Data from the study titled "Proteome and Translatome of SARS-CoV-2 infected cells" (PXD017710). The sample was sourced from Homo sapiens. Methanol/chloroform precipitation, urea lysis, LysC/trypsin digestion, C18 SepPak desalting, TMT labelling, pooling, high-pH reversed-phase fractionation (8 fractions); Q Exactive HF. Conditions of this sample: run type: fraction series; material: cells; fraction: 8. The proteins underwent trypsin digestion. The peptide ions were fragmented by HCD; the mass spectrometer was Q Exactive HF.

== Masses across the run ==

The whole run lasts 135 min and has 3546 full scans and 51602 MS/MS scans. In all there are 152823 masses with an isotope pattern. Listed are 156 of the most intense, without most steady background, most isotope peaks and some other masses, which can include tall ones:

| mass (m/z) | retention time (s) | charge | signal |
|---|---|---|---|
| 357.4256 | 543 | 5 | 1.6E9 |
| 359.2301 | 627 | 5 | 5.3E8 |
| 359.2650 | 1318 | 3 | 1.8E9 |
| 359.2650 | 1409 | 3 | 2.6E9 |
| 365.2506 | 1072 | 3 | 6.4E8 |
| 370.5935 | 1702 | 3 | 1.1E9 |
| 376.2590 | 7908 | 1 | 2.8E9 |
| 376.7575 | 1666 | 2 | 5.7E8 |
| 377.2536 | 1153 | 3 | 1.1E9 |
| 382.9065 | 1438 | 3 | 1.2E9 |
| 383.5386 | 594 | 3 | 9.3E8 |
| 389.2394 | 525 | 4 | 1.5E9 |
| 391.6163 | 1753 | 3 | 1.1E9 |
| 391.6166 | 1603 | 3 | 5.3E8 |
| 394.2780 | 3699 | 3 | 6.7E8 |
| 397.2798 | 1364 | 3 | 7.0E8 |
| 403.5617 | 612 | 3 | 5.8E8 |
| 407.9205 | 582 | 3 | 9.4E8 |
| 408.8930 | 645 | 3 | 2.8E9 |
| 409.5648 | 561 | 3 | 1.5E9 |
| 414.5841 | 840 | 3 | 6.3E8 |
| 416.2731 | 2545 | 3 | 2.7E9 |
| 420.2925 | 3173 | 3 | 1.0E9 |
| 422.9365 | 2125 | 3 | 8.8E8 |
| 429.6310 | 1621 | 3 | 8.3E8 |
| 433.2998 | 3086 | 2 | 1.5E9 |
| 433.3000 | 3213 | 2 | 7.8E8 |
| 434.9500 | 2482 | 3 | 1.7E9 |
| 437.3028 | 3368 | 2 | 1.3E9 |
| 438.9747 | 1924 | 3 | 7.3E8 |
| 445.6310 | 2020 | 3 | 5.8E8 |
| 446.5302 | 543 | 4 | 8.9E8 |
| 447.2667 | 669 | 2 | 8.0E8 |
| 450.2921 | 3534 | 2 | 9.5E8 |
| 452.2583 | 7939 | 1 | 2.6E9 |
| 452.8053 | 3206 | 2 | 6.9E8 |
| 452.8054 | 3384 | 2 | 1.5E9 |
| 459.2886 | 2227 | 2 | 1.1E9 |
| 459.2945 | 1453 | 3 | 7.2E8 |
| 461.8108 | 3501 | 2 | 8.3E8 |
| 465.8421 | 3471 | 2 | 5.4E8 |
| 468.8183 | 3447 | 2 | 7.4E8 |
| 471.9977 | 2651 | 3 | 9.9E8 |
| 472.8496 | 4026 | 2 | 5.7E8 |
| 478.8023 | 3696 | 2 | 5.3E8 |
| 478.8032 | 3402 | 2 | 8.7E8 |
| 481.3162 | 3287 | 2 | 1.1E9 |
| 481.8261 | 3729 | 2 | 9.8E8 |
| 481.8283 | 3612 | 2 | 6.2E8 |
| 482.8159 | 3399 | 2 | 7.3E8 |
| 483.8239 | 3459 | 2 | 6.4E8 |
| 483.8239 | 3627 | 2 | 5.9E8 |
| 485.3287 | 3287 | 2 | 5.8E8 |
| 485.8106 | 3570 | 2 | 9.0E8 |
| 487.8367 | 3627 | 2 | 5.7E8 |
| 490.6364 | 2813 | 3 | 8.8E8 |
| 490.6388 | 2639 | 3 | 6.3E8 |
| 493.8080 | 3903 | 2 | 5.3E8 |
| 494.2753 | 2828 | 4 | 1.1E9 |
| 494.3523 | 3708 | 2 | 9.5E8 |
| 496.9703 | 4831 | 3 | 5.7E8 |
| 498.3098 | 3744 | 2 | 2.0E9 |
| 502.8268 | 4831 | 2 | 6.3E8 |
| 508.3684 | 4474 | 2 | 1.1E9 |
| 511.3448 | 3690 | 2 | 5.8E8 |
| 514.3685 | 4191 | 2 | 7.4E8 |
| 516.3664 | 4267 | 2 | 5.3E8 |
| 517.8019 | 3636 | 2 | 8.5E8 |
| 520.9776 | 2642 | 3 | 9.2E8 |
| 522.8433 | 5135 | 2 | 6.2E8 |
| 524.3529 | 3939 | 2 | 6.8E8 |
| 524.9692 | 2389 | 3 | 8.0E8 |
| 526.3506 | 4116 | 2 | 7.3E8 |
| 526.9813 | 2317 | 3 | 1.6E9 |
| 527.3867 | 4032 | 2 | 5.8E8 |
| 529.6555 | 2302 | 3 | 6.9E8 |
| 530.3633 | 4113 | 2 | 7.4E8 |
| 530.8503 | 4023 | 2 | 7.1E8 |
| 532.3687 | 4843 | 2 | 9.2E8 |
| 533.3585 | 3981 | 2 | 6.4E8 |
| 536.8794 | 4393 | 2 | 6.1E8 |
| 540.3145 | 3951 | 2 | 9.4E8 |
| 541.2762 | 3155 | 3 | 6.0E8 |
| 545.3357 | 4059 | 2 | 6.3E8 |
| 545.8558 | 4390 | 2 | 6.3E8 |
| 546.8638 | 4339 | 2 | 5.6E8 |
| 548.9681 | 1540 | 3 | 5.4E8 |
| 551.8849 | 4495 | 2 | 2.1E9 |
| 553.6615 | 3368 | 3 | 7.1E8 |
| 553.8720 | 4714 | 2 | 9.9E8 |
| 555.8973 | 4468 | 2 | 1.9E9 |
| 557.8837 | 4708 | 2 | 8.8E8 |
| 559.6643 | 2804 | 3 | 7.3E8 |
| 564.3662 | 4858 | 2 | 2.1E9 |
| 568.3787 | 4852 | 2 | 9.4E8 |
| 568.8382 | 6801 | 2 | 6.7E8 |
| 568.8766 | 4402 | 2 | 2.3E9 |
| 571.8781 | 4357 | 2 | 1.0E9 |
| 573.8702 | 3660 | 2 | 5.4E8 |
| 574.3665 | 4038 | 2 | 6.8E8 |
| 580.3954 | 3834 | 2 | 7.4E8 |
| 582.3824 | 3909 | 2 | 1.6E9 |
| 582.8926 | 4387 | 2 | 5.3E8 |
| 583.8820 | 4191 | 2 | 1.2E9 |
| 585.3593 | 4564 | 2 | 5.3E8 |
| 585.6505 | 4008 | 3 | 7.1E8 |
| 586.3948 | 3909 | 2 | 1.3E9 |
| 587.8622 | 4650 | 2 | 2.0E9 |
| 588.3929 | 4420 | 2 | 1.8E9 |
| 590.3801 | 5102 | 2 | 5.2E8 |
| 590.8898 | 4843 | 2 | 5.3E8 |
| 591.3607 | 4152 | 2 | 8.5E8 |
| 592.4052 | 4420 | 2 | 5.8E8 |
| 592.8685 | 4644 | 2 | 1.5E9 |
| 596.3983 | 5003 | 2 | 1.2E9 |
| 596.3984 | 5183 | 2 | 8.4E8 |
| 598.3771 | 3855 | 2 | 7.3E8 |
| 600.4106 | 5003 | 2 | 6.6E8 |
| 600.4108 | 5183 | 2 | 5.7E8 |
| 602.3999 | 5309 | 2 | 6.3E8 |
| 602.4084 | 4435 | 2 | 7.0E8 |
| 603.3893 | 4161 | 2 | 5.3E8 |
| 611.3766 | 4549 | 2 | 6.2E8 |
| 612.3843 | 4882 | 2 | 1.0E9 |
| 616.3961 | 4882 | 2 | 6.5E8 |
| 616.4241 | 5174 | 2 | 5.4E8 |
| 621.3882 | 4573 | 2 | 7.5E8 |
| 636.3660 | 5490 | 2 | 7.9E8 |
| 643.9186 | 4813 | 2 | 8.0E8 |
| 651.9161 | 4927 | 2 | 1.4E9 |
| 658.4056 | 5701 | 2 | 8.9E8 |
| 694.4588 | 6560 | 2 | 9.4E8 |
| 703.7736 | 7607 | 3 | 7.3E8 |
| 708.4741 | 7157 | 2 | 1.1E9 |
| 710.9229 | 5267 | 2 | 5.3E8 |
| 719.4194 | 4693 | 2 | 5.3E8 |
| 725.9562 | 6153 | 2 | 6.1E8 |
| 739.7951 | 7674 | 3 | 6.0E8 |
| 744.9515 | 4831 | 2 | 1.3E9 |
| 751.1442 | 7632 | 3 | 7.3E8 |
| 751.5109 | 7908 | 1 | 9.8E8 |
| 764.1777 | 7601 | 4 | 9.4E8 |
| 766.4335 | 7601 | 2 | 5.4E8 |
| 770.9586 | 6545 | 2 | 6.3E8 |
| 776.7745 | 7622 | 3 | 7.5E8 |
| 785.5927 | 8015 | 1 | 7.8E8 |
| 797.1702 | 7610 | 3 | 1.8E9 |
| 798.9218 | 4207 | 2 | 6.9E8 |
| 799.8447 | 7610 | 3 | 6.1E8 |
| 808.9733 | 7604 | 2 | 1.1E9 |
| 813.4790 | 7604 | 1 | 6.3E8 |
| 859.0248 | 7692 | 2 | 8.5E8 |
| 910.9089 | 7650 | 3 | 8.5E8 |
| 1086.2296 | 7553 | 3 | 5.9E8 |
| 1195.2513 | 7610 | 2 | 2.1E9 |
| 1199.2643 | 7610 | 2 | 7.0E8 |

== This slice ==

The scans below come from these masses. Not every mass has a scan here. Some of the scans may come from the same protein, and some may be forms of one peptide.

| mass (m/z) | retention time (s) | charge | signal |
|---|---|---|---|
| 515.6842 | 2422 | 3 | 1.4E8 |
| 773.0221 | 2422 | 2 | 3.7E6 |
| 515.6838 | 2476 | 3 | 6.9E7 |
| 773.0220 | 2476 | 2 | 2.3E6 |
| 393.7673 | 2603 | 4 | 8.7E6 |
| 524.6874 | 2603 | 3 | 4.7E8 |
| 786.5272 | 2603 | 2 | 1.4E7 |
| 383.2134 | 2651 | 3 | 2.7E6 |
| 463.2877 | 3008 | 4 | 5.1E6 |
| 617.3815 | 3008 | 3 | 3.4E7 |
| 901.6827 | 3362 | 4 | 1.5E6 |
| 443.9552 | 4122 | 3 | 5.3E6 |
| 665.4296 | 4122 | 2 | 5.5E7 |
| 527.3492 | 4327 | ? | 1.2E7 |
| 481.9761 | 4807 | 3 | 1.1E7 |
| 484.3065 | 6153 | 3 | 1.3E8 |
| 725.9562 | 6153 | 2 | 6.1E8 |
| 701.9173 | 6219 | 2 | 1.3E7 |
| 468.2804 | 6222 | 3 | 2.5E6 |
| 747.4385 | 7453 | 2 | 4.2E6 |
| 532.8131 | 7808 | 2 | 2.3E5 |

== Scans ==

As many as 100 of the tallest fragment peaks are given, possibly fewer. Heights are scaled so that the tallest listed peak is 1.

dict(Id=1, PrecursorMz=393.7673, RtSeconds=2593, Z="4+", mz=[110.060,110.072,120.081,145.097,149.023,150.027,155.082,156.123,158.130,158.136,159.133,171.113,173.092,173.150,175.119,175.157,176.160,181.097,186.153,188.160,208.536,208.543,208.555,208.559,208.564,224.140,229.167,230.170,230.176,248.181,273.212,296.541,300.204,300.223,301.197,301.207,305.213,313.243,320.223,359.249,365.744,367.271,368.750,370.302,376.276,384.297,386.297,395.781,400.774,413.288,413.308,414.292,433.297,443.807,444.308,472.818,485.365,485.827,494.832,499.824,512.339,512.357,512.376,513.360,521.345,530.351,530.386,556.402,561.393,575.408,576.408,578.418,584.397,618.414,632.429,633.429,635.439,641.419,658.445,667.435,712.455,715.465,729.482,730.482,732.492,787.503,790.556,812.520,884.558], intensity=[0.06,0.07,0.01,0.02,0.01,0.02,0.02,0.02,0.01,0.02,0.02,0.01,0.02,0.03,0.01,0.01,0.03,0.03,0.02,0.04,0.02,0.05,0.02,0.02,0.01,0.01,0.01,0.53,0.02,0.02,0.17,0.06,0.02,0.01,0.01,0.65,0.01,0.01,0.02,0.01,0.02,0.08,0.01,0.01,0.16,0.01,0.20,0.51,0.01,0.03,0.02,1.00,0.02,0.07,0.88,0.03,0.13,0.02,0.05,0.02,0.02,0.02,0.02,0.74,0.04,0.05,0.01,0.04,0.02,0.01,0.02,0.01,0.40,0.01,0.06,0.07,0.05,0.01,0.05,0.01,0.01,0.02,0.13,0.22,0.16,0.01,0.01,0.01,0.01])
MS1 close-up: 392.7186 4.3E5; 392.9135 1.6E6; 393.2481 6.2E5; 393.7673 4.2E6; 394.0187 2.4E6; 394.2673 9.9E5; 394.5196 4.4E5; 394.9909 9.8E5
Interpretation: (tmt)-ALVATPGK(tmt)K(tmt)
P(correct): 0.99
Alternative assignments: none in contention
Source protein: Nucleolin (NCL, P19338)
Explained peaks: 145.097 [AT-CO internal], 155.082 [PG internal], 171.113 [VA internal], 173.092 [AT internal], 230.170 [cleaved tag], 273.212 [a(1)], 296.541 [y(4)³⁺], 301.207 [b(1)], 359.249 [y(1)-NH3], 367.271 [y(2)²⁺], 376.276 [y(1)], 386.297 [a(2)], 395.781 [y(3)²⁺], 414.292 [b(2)], 444.308 [y(4)²⁺], 485.365 [a(3)], 485.827 [y(5)-H2O²⁺], 494.832 [y(5)²⁺], 512.339 [PGK(tmt) internal], 513.360 [b(3)], 521.345 [y(6)-H2O²⁺], 530.351 [y(6)²⁺], 556.402 [a(4)], 584.397 [b(4)], 667.435 [b(5)-H2O], 790.556 [y(3)]

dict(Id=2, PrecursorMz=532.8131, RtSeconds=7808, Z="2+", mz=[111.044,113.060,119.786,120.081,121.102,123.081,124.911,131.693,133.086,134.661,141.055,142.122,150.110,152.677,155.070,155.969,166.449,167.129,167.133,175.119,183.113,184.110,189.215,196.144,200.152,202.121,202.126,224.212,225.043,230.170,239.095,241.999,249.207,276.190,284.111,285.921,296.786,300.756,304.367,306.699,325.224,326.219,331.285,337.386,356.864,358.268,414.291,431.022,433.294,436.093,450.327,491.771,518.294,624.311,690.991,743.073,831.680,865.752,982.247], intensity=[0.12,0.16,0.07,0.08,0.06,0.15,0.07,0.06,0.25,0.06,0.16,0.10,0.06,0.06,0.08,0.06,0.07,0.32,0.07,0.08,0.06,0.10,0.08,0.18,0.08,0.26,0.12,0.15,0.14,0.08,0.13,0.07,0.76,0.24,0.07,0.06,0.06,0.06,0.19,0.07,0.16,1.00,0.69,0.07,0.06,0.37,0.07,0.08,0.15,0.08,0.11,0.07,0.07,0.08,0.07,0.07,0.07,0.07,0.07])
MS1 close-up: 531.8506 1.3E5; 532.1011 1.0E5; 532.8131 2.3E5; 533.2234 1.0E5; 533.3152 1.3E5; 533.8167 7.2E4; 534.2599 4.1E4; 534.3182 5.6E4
Interpretation: unknown

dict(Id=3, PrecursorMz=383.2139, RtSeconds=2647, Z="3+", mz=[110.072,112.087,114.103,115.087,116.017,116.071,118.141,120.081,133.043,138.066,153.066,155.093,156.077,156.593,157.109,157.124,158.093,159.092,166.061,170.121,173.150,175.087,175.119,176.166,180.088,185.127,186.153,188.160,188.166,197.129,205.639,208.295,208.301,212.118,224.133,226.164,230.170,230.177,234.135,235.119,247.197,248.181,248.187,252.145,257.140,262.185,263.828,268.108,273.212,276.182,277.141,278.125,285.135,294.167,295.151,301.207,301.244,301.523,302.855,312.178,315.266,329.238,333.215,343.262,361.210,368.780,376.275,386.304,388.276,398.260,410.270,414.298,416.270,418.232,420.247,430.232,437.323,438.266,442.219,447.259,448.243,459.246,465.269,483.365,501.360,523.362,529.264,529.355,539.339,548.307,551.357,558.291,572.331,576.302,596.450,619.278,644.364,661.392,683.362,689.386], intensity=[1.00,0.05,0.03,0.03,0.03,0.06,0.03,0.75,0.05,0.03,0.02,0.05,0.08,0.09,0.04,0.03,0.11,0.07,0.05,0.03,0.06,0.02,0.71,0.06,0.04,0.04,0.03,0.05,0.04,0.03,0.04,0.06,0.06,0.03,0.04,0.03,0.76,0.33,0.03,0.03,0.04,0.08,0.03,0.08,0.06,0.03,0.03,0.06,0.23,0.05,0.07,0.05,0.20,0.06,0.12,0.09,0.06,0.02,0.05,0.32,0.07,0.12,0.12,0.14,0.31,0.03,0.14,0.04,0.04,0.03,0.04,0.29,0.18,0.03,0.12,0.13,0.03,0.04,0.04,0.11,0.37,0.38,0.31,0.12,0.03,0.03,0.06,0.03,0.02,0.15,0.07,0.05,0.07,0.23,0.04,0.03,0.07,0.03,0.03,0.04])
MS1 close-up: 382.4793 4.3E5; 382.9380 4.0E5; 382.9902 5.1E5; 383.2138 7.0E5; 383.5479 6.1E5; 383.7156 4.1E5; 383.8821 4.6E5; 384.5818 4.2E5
Interpretation: (tmt)-MSQLFHR
P(correct): 0.98
Alternative assignments: none in contention
Source protein: E3 ubiquitin-protein ligase TRIP12 (TRIP12, Q14669)
Explained peaks: 110.072 [immonium H], 112.087 [immonium R-NH3], 120.081 [immonium F], 156.593 [y(2)²⁺], 157.109 [y(1)-H2O], 158.093 [y(1)-NH3], 175.119 [y(1)], 230.170 [cleaved tag], 234.135 [y(5)³⁺], 257.140 [FH-CO internal], 285.135 [FH internal], 294.167 [y(2)-H2O], 295.151 [y(2)-NH3], 312.178 [y(2)], 333.215 [a(1)], 361.210 [b(1)], 420.247 [a(2)], 430.232 [b(2)-H2O], 442.219 [y(3)-NH3], 448.243 [b(2)], 459.246 [y(3)], 548.307 [a(3)], 558.291 [b(3)-H2O], 572.331 [y(4)], 576.302 [b(3)], 661.392 [a(4)], 683.362 [y(5)-NH3], 689.386 [b(4)]

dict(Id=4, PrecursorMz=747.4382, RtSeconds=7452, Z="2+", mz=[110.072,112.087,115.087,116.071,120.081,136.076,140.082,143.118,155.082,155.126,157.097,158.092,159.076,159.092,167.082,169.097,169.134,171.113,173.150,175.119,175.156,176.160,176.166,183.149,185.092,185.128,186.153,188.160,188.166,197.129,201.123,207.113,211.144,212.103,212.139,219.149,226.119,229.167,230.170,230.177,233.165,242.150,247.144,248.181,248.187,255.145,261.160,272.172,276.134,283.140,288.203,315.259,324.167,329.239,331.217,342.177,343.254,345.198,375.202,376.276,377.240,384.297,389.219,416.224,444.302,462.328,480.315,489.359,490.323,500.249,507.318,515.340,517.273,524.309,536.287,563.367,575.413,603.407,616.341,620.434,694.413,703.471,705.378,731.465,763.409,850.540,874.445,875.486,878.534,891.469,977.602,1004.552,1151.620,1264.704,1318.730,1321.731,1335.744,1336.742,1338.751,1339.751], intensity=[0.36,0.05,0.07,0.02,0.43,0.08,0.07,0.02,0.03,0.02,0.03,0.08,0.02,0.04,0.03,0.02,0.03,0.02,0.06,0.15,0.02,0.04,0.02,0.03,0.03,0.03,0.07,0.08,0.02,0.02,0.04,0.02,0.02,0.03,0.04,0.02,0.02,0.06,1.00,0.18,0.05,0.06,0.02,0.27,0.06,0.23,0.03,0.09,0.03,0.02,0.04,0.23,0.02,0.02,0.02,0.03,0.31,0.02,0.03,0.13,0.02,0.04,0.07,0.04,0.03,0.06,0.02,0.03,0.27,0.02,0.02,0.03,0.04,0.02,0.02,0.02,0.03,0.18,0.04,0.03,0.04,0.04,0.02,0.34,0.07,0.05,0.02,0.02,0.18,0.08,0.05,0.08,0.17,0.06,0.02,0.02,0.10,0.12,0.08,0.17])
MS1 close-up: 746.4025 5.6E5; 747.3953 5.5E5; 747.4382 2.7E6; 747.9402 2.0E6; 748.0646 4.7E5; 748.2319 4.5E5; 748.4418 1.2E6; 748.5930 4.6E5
Interpretation: (tmt)-LFLQFVTGSPR
P(correct): 0.99
Alternative assignments: none in contention
Source protein: E3 ubiquitin-protein ligase TRIP12 (TRIP12, Q14669)
Explained peaks: 112.087 [immonium R-NH3], 120.081 [immonium F], 157.097 [SP-CO internal], 158.092 [y(1)-NH3], 159.076 [TG internal], 167.082 [SP-H2O internal], 175.119 [y(1)], 185.092 [SP internal], 201.123 [VT internal], 219.149 [FV-CO internal], 230.170 [cleaved tag], 233.165 [FL-CO internal], 242.150 [LQ internal], 247.144 [FV internal], 255.145 [y(2)-NH3], 261.160 [FL internal], 272.172 [y(2)], 276.134 [QF internal], 315.259 [a(1)], 342.177 [y(3)-NH3], 343.254 [b(1)], 375.202 [QFV internal], 389.219 [FLQ internal], 416.224 [y(4)], 462.328 [a(2)], 490.323 [b(2)], 500.249 [y(5)-NH3], 517.273 [y(5)], 536.287 [FLQF internal], 575.413 [a(3)], 603.407 [b(3)], 616.341 [y(6)], 703.471 [a(4)], 731.465 [b(4)], 763.409 [y(7)], 850.540 [a(5)], 874.445 [y(8)-NH3], 878.534 [b(5)], 891.469 [y(8)], 977.602 [b(6)], 1004.552 [y(9)], 1151.620 [y(10)]

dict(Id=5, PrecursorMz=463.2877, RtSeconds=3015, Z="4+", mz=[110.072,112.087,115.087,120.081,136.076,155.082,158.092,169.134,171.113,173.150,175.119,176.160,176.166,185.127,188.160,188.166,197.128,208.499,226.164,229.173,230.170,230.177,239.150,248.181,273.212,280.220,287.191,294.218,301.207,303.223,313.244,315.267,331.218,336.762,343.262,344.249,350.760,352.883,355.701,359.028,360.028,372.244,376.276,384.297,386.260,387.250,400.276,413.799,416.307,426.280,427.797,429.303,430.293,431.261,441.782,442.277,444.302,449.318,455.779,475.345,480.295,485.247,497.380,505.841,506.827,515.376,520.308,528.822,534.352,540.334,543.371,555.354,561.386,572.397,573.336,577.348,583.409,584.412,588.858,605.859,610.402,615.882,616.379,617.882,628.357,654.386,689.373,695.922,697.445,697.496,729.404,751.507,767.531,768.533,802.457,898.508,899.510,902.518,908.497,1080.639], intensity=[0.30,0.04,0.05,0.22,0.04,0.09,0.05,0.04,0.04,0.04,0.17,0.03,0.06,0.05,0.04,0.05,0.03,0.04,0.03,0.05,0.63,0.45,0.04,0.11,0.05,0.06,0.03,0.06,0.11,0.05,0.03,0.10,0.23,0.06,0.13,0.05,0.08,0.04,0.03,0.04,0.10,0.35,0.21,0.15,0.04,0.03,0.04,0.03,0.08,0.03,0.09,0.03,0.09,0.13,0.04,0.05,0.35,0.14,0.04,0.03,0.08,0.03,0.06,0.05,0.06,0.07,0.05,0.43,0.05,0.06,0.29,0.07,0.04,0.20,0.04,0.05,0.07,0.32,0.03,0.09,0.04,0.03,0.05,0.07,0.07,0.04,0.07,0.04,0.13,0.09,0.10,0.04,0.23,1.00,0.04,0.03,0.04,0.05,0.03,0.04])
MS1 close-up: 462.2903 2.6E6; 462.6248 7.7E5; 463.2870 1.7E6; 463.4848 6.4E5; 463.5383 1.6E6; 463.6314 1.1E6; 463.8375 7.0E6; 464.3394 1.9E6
Interpretation: (tmt)-TLVPGPPGSSRPVK(tmt)
P(correct): 0.99
Alternative assignments: none in contention
Source protein: Peptidyl-prolyl cis-trans isomerase FKBP8 (FKBP8, Q14318)
Explained peaks: 112.087 [immonium R-NH3], 230.170 [cleaved tag], 303.223 [a(1)], 331.218 [b(1)], 352.883 [y(8)³⁺], 376.276 [y(1)], 416.307 [a(2)], 444.302 [b(2)], 475.345 [y(2)], 480.295 [y(7)²⁺], 485.247 [PGSSR internal], 515.376 [a(3)], 520.308 [y(8)-NH3²⁺], 528.822 [y(8)²⁺], 543.371 [b(3)], 572.397 [y(3)], 577.348 [y(9)²⁺], 605.859 [y(10)²⁺], 654.386 [y(11)²⁺], 697.445 [b(5)]

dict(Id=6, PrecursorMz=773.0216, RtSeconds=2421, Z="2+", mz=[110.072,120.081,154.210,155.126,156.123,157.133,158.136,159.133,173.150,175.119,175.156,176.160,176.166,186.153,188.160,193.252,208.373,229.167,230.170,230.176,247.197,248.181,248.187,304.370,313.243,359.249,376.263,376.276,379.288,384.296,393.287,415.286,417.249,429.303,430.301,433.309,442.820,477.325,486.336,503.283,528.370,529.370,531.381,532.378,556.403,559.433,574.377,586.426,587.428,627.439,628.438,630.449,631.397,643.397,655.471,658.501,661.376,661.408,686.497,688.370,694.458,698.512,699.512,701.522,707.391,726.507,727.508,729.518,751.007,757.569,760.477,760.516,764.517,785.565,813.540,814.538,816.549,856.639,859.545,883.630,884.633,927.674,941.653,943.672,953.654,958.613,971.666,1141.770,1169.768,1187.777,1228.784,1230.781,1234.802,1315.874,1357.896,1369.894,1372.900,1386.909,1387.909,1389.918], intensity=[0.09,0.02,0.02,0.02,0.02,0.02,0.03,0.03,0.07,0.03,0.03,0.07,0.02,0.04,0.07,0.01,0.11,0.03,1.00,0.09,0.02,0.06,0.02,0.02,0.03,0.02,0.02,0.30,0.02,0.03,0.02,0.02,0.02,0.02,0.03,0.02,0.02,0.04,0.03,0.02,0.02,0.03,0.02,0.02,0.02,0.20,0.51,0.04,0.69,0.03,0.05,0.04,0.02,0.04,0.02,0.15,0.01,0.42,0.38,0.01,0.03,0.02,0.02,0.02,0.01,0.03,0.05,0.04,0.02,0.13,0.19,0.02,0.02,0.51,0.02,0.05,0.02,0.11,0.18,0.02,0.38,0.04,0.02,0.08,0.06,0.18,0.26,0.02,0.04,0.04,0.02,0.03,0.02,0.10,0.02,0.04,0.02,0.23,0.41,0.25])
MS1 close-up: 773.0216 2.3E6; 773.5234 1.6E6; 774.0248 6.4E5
Interpretation: (tmt)-K(tmt)VVVSPTK(tmt)
P(correct): 0.99
Alternative assignments: none in contention
Source protein: Nucleolin (NCL, P19338)
Explained peaks: 230.170 [cleaved tag], 359.249 [y(1)-NH3], 376.276 [y(1)], 442.820 [b(4)²⁺], 477.325 [y(2)], 486.336 [b(5)²⁺], 559.433 [a(1)], 574.377 [y(3)], 587.428 [b(1)], 643.397 [y(4)-H2O], 658.501 [a(2)], 661.408 [y(4)], 686.497 [b(2)], 757.569 [a(3)], 760.477 [y(5)], 785.565 [b(3)], 856.639 [a(4)], 859.545 [y(6)], 884.633 [b(4)], 943.672 [a(5)], 953.654 [b(5)-H2O], 958.613 [y(7)], 971.666 [b(5)], 1141.770 [a(7)], 1169.768 [b(7)]

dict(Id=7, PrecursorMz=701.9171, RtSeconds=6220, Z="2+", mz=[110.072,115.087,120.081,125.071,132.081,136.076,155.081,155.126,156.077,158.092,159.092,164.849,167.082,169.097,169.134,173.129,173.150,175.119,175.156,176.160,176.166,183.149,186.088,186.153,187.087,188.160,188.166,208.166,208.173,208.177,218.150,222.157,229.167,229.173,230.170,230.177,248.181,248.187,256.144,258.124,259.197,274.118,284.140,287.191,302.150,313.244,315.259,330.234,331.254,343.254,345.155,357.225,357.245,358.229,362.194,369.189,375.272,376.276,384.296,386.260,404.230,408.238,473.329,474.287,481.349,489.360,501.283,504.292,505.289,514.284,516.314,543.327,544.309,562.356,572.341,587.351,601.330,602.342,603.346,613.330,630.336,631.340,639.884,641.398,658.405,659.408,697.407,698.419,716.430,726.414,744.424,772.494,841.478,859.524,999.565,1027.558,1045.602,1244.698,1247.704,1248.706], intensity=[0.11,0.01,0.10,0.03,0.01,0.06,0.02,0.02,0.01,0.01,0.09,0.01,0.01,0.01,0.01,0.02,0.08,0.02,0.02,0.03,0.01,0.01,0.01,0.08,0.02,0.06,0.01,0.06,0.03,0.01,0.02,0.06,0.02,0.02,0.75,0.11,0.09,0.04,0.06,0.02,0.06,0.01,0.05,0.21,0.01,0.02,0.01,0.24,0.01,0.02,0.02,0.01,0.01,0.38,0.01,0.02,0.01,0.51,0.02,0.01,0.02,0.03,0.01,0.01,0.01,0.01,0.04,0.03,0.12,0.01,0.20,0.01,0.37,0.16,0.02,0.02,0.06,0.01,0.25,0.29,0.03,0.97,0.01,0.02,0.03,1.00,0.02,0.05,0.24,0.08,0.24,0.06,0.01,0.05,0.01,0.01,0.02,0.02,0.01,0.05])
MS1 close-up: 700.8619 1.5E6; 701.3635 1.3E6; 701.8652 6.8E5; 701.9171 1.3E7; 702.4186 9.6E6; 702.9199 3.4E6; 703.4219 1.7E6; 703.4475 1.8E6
Interpretation: (tmt)-GAWSIPWK(tmt)
P(correct): 0.99
Alternative assignments: none in contention
Source protein: Peptidyl-prolyl cis-trans isomerase FKBP8 (FKBP8, Q14318)
Explained peaks: 159.092 [immonium W], 230.170 [cleaved tag], 256.144 [PW-CO internal], 258.124 [AW internal], 259.197 [a(1)], 274.118 [WS internal], 284.140 [PW internal], 287.191 [b(1)], 330.234 [a(2)], 345.155 [AWS internal], 358.229 [b(2)], 376.276 [y(1)], 516.314 [a(3)], 544.309 [b(3)], 562.356 [y(2)], 603.346 [a(4)], 613.330 [b(4)-H2O], 631.340 [b(4)], 641.398 [y(3)-H2O], 659.408 [y(3)], 716.430 [a(5)], 726.414 [b(5)-H2O], 744.424 [b(5)], 772.494 [y(4)], 841.478 [b(6)], 859.524 [y(5)], 999.565 [a(7)], 1027.558 [b(7)], 1045.602 [y(6)]

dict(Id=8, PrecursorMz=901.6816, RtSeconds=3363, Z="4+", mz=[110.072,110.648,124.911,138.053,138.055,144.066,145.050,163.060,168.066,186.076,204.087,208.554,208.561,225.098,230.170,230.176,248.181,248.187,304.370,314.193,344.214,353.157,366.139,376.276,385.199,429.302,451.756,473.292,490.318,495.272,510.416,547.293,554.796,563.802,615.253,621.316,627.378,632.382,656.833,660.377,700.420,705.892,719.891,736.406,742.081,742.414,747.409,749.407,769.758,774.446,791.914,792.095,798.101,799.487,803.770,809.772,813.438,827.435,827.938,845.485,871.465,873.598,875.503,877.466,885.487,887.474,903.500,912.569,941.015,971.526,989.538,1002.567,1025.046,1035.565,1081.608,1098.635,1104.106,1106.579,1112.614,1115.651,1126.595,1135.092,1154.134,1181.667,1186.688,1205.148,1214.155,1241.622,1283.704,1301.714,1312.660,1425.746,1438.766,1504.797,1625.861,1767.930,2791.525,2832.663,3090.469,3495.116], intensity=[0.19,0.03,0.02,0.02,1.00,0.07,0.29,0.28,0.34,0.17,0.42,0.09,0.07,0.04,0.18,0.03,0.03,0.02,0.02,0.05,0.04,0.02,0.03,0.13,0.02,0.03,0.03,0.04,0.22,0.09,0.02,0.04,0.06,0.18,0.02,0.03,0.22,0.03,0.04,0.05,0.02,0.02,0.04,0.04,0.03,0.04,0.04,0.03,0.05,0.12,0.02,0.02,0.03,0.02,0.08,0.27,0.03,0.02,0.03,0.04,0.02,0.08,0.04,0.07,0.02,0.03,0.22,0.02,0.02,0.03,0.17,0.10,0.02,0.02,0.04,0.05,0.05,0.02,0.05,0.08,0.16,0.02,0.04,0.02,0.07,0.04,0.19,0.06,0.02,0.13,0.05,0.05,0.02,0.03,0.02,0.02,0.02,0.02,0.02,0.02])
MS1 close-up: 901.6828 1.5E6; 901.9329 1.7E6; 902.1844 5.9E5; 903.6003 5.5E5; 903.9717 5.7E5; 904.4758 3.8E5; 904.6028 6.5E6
Interpretation: (tmt)-N(HexNAc2Hex6)ISGVVLADHSGAFHNK(tmt) isolated at M+1
P(correct): 0.90
Alternative assignments: none in contention
Source protein: Nicastrin (NCSTN, Q92542)
Explained peaks: 110.072 [immonium H], 138.055 [oxonium HexNAc fragment], 144.066 [oxonium HexNAc fragment], 168.066 [oxonium HexNAc-2H2O], 186.076 [oxonium HexNAc-H2O], 204.087 [oxonium HexNAc], 225.098 [HS internal], 230.170 [cleaved tag], 314.193 [y(3)²⁺], 344.214 [b(1)], 353.157 [HSGA internal], 366.139 [oxonium HexHexNAc], 376.276 [y(1)], 429.302 [a(2)], 451.756 [y(6)²⁺], 473.292 [y(2)-NH3], 490.318 [y(2)], 495.272 [y(7)²⁺], 554.796 [y(8)-H2O²⁺], 563.802 [y(8)²⁺], 621.316 [y(9)²⁺], 627.378 [y(3)], 656.833 [y(10)²⁺], 700.420 [b(5)], 742.081 [Y0³⁺], 742.414 [Y0³⁺+i], 774.446 [y(4)], 799.487 [b(6)], 809.772 [Y1³⁺], 845.485 [y(5)], 877.466 [Y2³⁺], 912.569 [b(7)], 941.015 [y(16)²⁺], 971.526 [y(7)-H2O], 989.538 [y(7)], 1081.608 [b(9)-NH3], 1098.635 [b(9)], 1112.614 [Y0²⁺], 1126.595 [y(8)], 1214.155 [Y1²⁺], 1241.622 [y(9)], 1312.660 [y(10)], 1425.746 [y(11)], 1767.930 [y(15)]

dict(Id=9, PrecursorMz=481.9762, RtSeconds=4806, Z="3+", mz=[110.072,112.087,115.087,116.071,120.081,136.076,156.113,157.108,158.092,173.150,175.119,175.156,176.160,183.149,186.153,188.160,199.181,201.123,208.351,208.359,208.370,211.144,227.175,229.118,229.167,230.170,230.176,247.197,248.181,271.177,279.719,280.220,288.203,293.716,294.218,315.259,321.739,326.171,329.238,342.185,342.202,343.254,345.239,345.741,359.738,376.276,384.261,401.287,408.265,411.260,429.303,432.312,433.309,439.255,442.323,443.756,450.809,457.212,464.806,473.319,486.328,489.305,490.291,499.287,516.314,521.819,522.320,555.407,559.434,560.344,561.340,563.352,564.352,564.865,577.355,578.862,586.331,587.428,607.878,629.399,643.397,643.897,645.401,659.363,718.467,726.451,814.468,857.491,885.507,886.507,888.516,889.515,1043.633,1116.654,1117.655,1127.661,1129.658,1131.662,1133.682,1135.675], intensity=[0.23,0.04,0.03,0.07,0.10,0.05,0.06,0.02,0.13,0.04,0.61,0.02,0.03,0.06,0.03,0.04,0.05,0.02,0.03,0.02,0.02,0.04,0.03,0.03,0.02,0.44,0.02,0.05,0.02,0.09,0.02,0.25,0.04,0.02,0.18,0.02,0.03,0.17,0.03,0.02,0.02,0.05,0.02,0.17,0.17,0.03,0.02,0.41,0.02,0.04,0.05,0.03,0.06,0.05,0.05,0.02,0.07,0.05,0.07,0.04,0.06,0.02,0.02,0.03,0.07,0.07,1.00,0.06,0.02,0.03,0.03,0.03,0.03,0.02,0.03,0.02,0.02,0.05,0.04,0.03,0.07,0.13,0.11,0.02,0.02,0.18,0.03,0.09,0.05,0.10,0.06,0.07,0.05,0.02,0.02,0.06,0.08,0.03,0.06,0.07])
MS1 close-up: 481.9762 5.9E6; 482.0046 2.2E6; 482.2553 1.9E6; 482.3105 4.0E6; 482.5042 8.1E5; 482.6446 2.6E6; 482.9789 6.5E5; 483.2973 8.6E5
Interpretation: (tmt)-K(tmt)MPLDILR
P(correct): 0.99
Alternative assignments: none in contention
Source protein: Ras-related protein Rab-12 (RAB12, Q6IQ22)
Explained peaks: 112.087 [immonium R-NH3], 157.108 [y(1)-H2O], 158.092 [y(1)-NH3], 175.119 [y(1)], 183.149 [PL-CO internal], 199.181 [IL-CO internal], 201.123 [LD-CO internal], 211.144 [PL internal], 227.175 [IL internal], 229.118 [LD internal], 230.170 [cleaved tag], 271.177 [y(2)-NH3], 288.203 [y(2)], 294.218 [b(1)²⁺], 326.171 [PLD internal], 342.185 [MPL internal], 342.202 [LDI internal], 359.738 [b(2)²⁺], 384.261 [y(3)-NH3], 401.287 [y(3)], 408.265 [b(3)²⁺], 439.255 [PLDI internal], 457.212 [MPLD internal], 464.806 [b(4)²⁺], 499.287 [y(4)-NH3], 516.314 [y(4)], 522.320 [b(5)²⁺], 559.434 [a(1)], 578.862 [b(6)²⁺], 587.428 [b(1)], 629.399 [y(5)], 718.467 [b(2)], 726.451 [y(6)], 857.491 [y(7)], 1043.633 [b(5)]

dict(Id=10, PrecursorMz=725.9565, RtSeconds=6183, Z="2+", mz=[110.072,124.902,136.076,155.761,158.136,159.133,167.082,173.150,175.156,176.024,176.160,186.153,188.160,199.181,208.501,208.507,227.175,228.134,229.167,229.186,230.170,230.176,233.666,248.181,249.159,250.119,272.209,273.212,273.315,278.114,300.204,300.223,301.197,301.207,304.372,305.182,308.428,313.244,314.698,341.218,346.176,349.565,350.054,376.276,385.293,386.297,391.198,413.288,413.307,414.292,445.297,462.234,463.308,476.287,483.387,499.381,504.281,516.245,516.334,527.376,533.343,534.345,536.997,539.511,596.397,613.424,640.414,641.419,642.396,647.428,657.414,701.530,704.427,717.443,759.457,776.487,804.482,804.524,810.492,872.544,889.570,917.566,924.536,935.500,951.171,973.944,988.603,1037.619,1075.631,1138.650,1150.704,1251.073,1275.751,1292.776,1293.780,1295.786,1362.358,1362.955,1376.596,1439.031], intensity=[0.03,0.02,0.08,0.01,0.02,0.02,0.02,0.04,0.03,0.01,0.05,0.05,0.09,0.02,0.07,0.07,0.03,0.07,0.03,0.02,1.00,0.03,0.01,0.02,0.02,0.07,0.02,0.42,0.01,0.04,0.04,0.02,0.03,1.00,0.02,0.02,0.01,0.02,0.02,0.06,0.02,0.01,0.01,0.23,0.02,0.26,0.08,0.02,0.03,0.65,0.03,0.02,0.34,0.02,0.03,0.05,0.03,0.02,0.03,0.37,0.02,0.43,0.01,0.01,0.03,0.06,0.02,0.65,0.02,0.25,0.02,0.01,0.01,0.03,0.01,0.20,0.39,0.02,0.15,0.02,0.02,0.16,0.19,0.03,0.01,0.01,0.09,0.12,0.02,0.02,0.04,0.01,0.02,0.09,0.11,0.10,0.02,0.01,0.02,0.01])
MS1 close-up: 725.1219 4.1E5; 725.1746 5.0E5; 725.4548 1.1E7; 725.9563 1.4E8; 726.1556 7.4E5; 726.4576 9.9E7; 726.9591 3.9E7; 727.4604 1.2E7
Interpretation: (tmt)-AILNYIASK(tmt)
P(correct): 0.99
Alternative assignments: none in contention
Source protein: Glutathione S-transferase A1 (GSTA1, P08263) (or a close relative)
Explained peaks: 136.076 [immonium Y], 199.181 [IL-CO internal], 227.175 [IL internal], 228.134 [LN internal], 230.170 [cleaved tag], 250.119 [NY-CO internal], 273.212 [a(1)], 278.114 [NY internal], 301.207 [b(1)], 341.218 [ILN internal], 376.276 [y(1)], 386.297 [a(2)], 391.198 [LNY internal], 414.292 [b(2)], 445.297 [y(2)-H2O], 462.234 [NYIA internal], 463.308 [y(2)], 499.381 [a(3)], 504.281 [ILNY internal], 516.334 [y(3)-H2O], 527.376 [b(3)], 534.345 [y(3)], 613.424 [a(4)], 641.419 [b(4)], 647.428 [y(4)], 717.443 [prec-NH3²⁺], 776.487 [a(5)], 804.482 [b(5)], 810.492 [y(5)], 889.570 [a(6)], 917.566 [b(6)], 924.536 [y(6)], 988.603 [b(7)], 1037.619 [y(7)], 1075.631 [b(8)], 1150.704 [y(8)]

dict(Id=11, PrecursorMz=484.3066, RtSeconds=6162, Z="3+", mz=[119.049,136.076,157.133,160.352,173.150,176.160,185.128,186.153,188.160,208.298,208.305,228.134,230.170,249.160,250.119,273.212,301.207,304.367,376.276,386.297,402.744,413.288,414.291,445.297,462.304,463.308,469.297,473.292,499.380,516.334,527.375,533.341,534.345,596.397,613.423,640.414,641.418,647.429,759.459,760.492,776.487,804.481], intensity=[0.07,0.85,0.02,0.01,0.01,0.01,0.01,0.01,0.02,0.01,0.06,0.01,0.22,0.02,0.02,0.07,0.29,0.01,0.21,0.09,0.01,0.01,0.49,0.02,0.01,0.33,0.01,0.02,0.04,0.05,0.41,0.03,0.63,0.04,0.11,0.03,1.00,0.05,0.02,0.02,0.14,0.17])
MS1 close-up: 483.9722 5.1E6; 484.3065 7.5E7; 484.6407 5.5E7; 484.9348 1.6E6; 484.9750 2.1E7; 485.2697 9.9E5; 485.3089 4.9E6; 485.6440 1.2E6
Same neutral mass as scan 10, in a different charge state and at about the same time. Shared peaks include scan 10's b(2), b(3), b(4), b(5), y(1), y(2), y(3) and y(4).
Interpretation: (tmt)-AILNYIASK(tmt)
P(correct): 0.99
Alternative assignments: none in contention
Source protein: Glutathione S-transferase A1 (GSTA1, P08263) (or a close relative)
Explained peaks: 136.076 [immonium Y], 157.133 [IA-CO internal], 185.128 [IA internal], 228.134 [LN internal], 230.170 [cleaved tag], 273.212 [a(1)], 301.207 [b(1)], 376.276 [y(1)], 386.297 [a(2)], 414.291 [b(2)], 445.297 [y(2)-H2O], 463.308 [y(2)], 499.380 [a(3)], 516.334 [y(3)-H2O], 527.375 [b(3)], 534.345 [y(3)], 613.423 [a(4)], 641.418 [b(4)], 647.429 [y(4)], 776.487 [a(5)], 804.481 [b(5)]

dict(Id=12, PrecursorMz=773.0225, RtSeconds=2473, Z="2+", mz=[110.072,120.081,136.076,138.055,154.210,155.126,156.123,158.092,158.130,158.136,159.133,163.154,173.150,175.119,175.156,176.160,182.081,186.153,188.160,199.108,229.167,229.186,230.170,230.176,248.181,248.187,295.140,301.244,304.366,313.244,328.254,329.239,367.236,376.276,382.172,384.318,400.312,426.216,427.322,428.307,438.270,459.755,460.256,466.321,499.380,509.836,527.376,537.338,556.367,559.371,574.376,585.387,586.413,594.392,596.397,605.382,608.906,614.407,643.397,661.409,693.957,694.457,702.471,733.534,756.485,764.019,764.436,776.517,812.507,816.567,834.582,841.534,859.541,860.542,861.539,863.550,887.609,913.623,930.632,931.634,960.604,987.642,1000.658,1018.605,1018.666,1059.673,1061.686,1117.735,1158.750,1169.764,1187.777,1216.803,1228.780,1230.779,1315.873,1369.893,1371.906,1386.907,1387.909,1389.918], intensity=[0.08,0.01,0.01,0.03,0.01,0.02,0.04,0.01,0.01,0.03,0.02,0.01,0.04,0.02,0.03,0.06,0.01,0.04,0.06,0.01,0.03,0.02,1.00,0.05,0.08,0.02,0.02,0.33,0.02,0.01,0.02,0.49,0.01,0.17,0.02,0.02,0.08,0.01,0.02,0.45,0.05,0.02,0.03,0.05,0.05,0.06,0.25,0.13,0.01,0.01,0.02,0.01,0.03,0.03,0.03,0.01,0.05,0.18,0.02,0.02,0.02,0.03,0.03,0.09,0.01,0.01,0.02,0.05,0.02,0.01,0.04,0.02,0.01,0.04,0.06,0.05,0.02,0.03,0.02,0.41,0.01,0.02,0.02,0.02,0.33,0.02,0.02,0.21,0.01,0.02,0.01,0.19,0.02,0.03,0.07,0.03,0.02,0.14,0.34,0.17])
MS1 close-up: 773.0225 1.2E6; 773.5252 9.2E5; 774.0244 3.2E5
Interpretation: (tmt)-VVVSPTK(tmt)K(tmt)
P(correct): 0.99
Alternative assignments: none in contention
Source protein: Nucleolin (NCL, P19338)
Explained peaks: 199.108 [PT internal], 230.170 [cleaved tag], 301.244 [a(1)], 329.239 [b(1)], 376.276 [y(1)], 400.312 [a(2)], 428.307 [b(2)], 466.321 [y(4)²⁺], 499.380 [a(3)], 509.836 [y(5)²⁺], 527.376 [b(3)], 556.367 [PTK(tmt) internal], 559.371 [y(6)²⁺], 585.387 [b(7)²⁺], 586.413 [a(4)], 596.397 [b(4)-H2O], 608.906 [y(7)²⁺], 614.407 [b(4)], 643.397 [SPTK(tmt) internal], 733.534 [y(2)], 764.019 [prec-H2O²⁺], 812.507 [b(6)], 816.567 [y(3)-H2O], 834.582 [y(3)], 913.623 [y(4)-H2O], 931.634 [y(4)], 1000.658 [y(5)-H2O], 1018.666 [y(5)], 1117.735 [y(6)], 1169.764 [b(7)], 1216.803 [y(7)]

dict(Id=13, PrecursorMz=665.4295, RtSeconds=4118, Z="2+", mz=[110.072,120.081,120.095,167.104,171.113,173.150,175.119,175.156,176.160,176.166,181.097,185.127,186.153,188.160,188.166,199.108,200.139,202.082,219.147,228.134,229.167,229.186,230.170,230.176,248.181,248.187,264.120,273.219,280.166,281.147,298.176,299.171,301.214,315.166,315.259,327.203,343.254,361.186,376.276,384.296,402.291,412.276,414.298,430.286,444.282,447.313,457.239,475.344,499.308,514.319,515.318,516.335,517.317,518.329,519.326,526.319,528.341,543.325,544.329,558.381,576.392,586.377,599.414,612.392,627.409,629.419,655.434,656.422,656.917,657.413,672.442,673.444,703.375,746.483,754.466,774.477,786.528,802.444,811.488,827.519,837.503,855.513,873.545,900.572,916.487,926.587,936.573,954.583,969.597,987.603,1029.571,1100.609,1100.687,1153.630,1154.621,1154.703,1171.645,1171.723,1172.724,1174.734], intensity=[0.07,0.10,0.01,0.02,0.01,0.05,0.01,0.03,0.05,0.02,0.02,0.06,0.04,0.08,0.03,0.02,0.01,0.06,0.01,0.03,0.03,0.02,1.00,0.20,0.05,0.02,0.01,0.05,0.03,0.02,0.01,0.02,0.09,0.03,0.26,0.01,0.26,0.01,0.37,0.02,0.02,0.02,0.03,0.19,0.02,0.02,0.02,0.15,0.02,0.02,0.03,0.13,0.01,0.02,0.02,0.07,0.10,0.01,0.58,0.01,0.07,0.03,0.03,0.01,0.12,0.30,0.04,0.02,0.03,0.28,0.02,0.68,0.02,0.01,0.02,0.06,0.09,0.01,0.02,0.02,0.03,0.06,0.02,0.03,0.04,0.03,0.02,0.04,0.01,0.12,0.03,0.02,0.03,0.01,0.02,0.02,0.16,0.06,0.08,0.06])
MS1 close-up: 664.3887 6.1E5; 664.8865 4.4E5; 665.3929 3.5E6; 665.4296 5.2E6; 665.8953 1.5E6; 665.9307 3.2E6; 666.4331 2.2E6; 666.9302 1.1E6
Interpretation: (tmt)-ISNLPTVK(tmt)
P(correct): 0.99
Alternative assignments: none in contention
Source protein: Glutathione S-transferase A1 (GSTA1, P08263) (or a close relative)
Explained peaks: 171.113 [PT-CO internal], 181.097 [PT-H2O internal], 199.108 [PT internal], 200.139 [NL-CO internal], 202.082 [SN internal], 228.134 [NL internal], 230.170 [cleaved tag], 280.166 [PTV-H2O internal], 298.176 [PTV internal], 315.166 [SNL internal], 315.259 [a(1)], 343.254 [b(1)], 376.276 [y(1)], 402.291 [a(2)], 412.276 [b(2)-H2O], 430.286 [b(2)], 475.344 [y(2)], 516.335 [a(3)], 526.319 [b(3)-H2O], 544.329 [b(3)], 558.381 [y(3)-H2O], 576.392 [y(3)], 629.419 [a(4)], 655.434 [y(4)-H2O], 656.422 [prec-H2O²⁺], 656.917 [prec-NH3²⁺], 657.413 [b(4)], 673.444 [y(4)], 754.466 [b(5)], 786.528 [y(5)], 827.519 [a(6)], 837.503 [b(6)-H2O], 855.513 [b(6)], 900.572 [y(6)], 926.587 [a(7)], 936.573 [b(7)-H2O], 954.583 [b(7)], 969.597 [y(7)-H2O], 987.603 [y(7)]

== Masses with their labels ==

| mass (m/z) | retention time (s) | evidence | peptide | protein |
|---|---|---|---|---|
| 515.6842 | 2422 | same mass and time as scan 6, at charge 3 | (tmt)-K(tmt)VVVSPTK(tmt) | NCL |
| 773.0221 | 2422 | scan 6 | (tmt)-K(tmt)VVVSPTK(tmt) | NCL |
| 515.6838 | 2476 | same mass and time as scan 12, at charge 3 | (tmt)-VVVSPTK(tmt)K(tmt) | NCL |
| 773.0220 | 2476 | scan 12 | (tmt)-VVVSPTK(tmt)K(tmt) | NCL |
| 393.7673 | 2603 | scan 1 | (tmt)-ALVATPGK(tmt)K(tmt) | NCL |
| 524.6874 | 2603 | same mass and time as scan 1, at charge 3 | (tmt)-ALVATPGK(tmt)K(tmt) | NCL |
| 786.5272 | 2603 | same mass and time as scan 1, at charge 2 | (tmt)-ALVATPGK(tmt)K(tmt) | NCL |
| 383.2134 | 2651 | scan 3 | (tmt)-MSQLFHR | TRIP12 |
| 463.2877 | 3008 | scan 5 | (tmt)-TLVPGPPGSSRPVK(tmt) | FKBP8 |
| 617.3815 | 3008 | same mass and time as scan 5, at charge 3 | (tmt)-TLVPGPPGSSRPVK(tmt) | FKBP8 |
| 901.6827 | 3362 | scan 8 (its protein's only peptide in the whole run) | (tmt)-N(HexNAc2Hex6)ISGVVLADHSGAFHNK(tmt) isolated at M+1 | NCSTN (rests on one peptide) |
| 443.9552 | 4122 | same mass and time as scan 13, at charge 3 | (tmt)-ISNLPTVK(tmt) | GSTA1 (or a close relative) |
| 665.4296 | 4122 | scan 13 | (tmt)-ISNLPTVK(tmt) | GSTA1 (or a close relative) |
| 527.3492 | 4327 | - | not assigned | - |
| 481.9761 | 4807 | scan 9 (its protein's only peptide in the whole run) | (tmt)-K(tmt)MPLDILR | RAB12 (rests on one peptide) |
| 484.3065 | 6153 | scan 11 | (tmt)-AILNYIASK(tmt) | GSTA1 (or a close relative) |
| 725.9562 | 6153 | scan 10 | (tmt)-AILNYIASK(tmt) | GSTA1 (or a close relative) |
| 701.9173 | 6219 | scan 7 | (tmt)-GAWSIPWK(tmt) | FKBP8 |
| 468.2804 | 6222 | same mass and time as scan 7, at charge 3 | (tmt)-GAWSIPWK(tmt) | FKBP8 |
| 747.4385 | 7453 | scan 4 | (tmt)-LFLQFVTGSPR | TRIP12 |
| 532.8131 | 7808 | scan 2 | not assigned | - |

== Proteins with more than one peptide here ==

- Scans 1, 6 and 12: 3 peptides of Nucleolin (NCL, P19338). These scans cover residues 63-71 and 117-125 of its 710 residues.
- Scans 3 and 4: 2 peptides of E3 ubiquitin-protein ligase TRIP12 (TRIP12, Q14669). These scans cover residues 423-429 and 1913-1923 of its 1992 residues.
- Scans 5 and 7: 2 peptides of Peptidyl-prolyl cis-trans isomerase FKBP8 (FKBP8, Q14318). These scans cover residues 106-119 and 382-389 of its 412 residues.
- Scans 10, 11 and 13: 2 peptides of Glutathione S-transferase A1 (GSTA1, P08263). These scans cover residues 70-78 and 188-195 of its 222 residues. Each could also come from a close relative.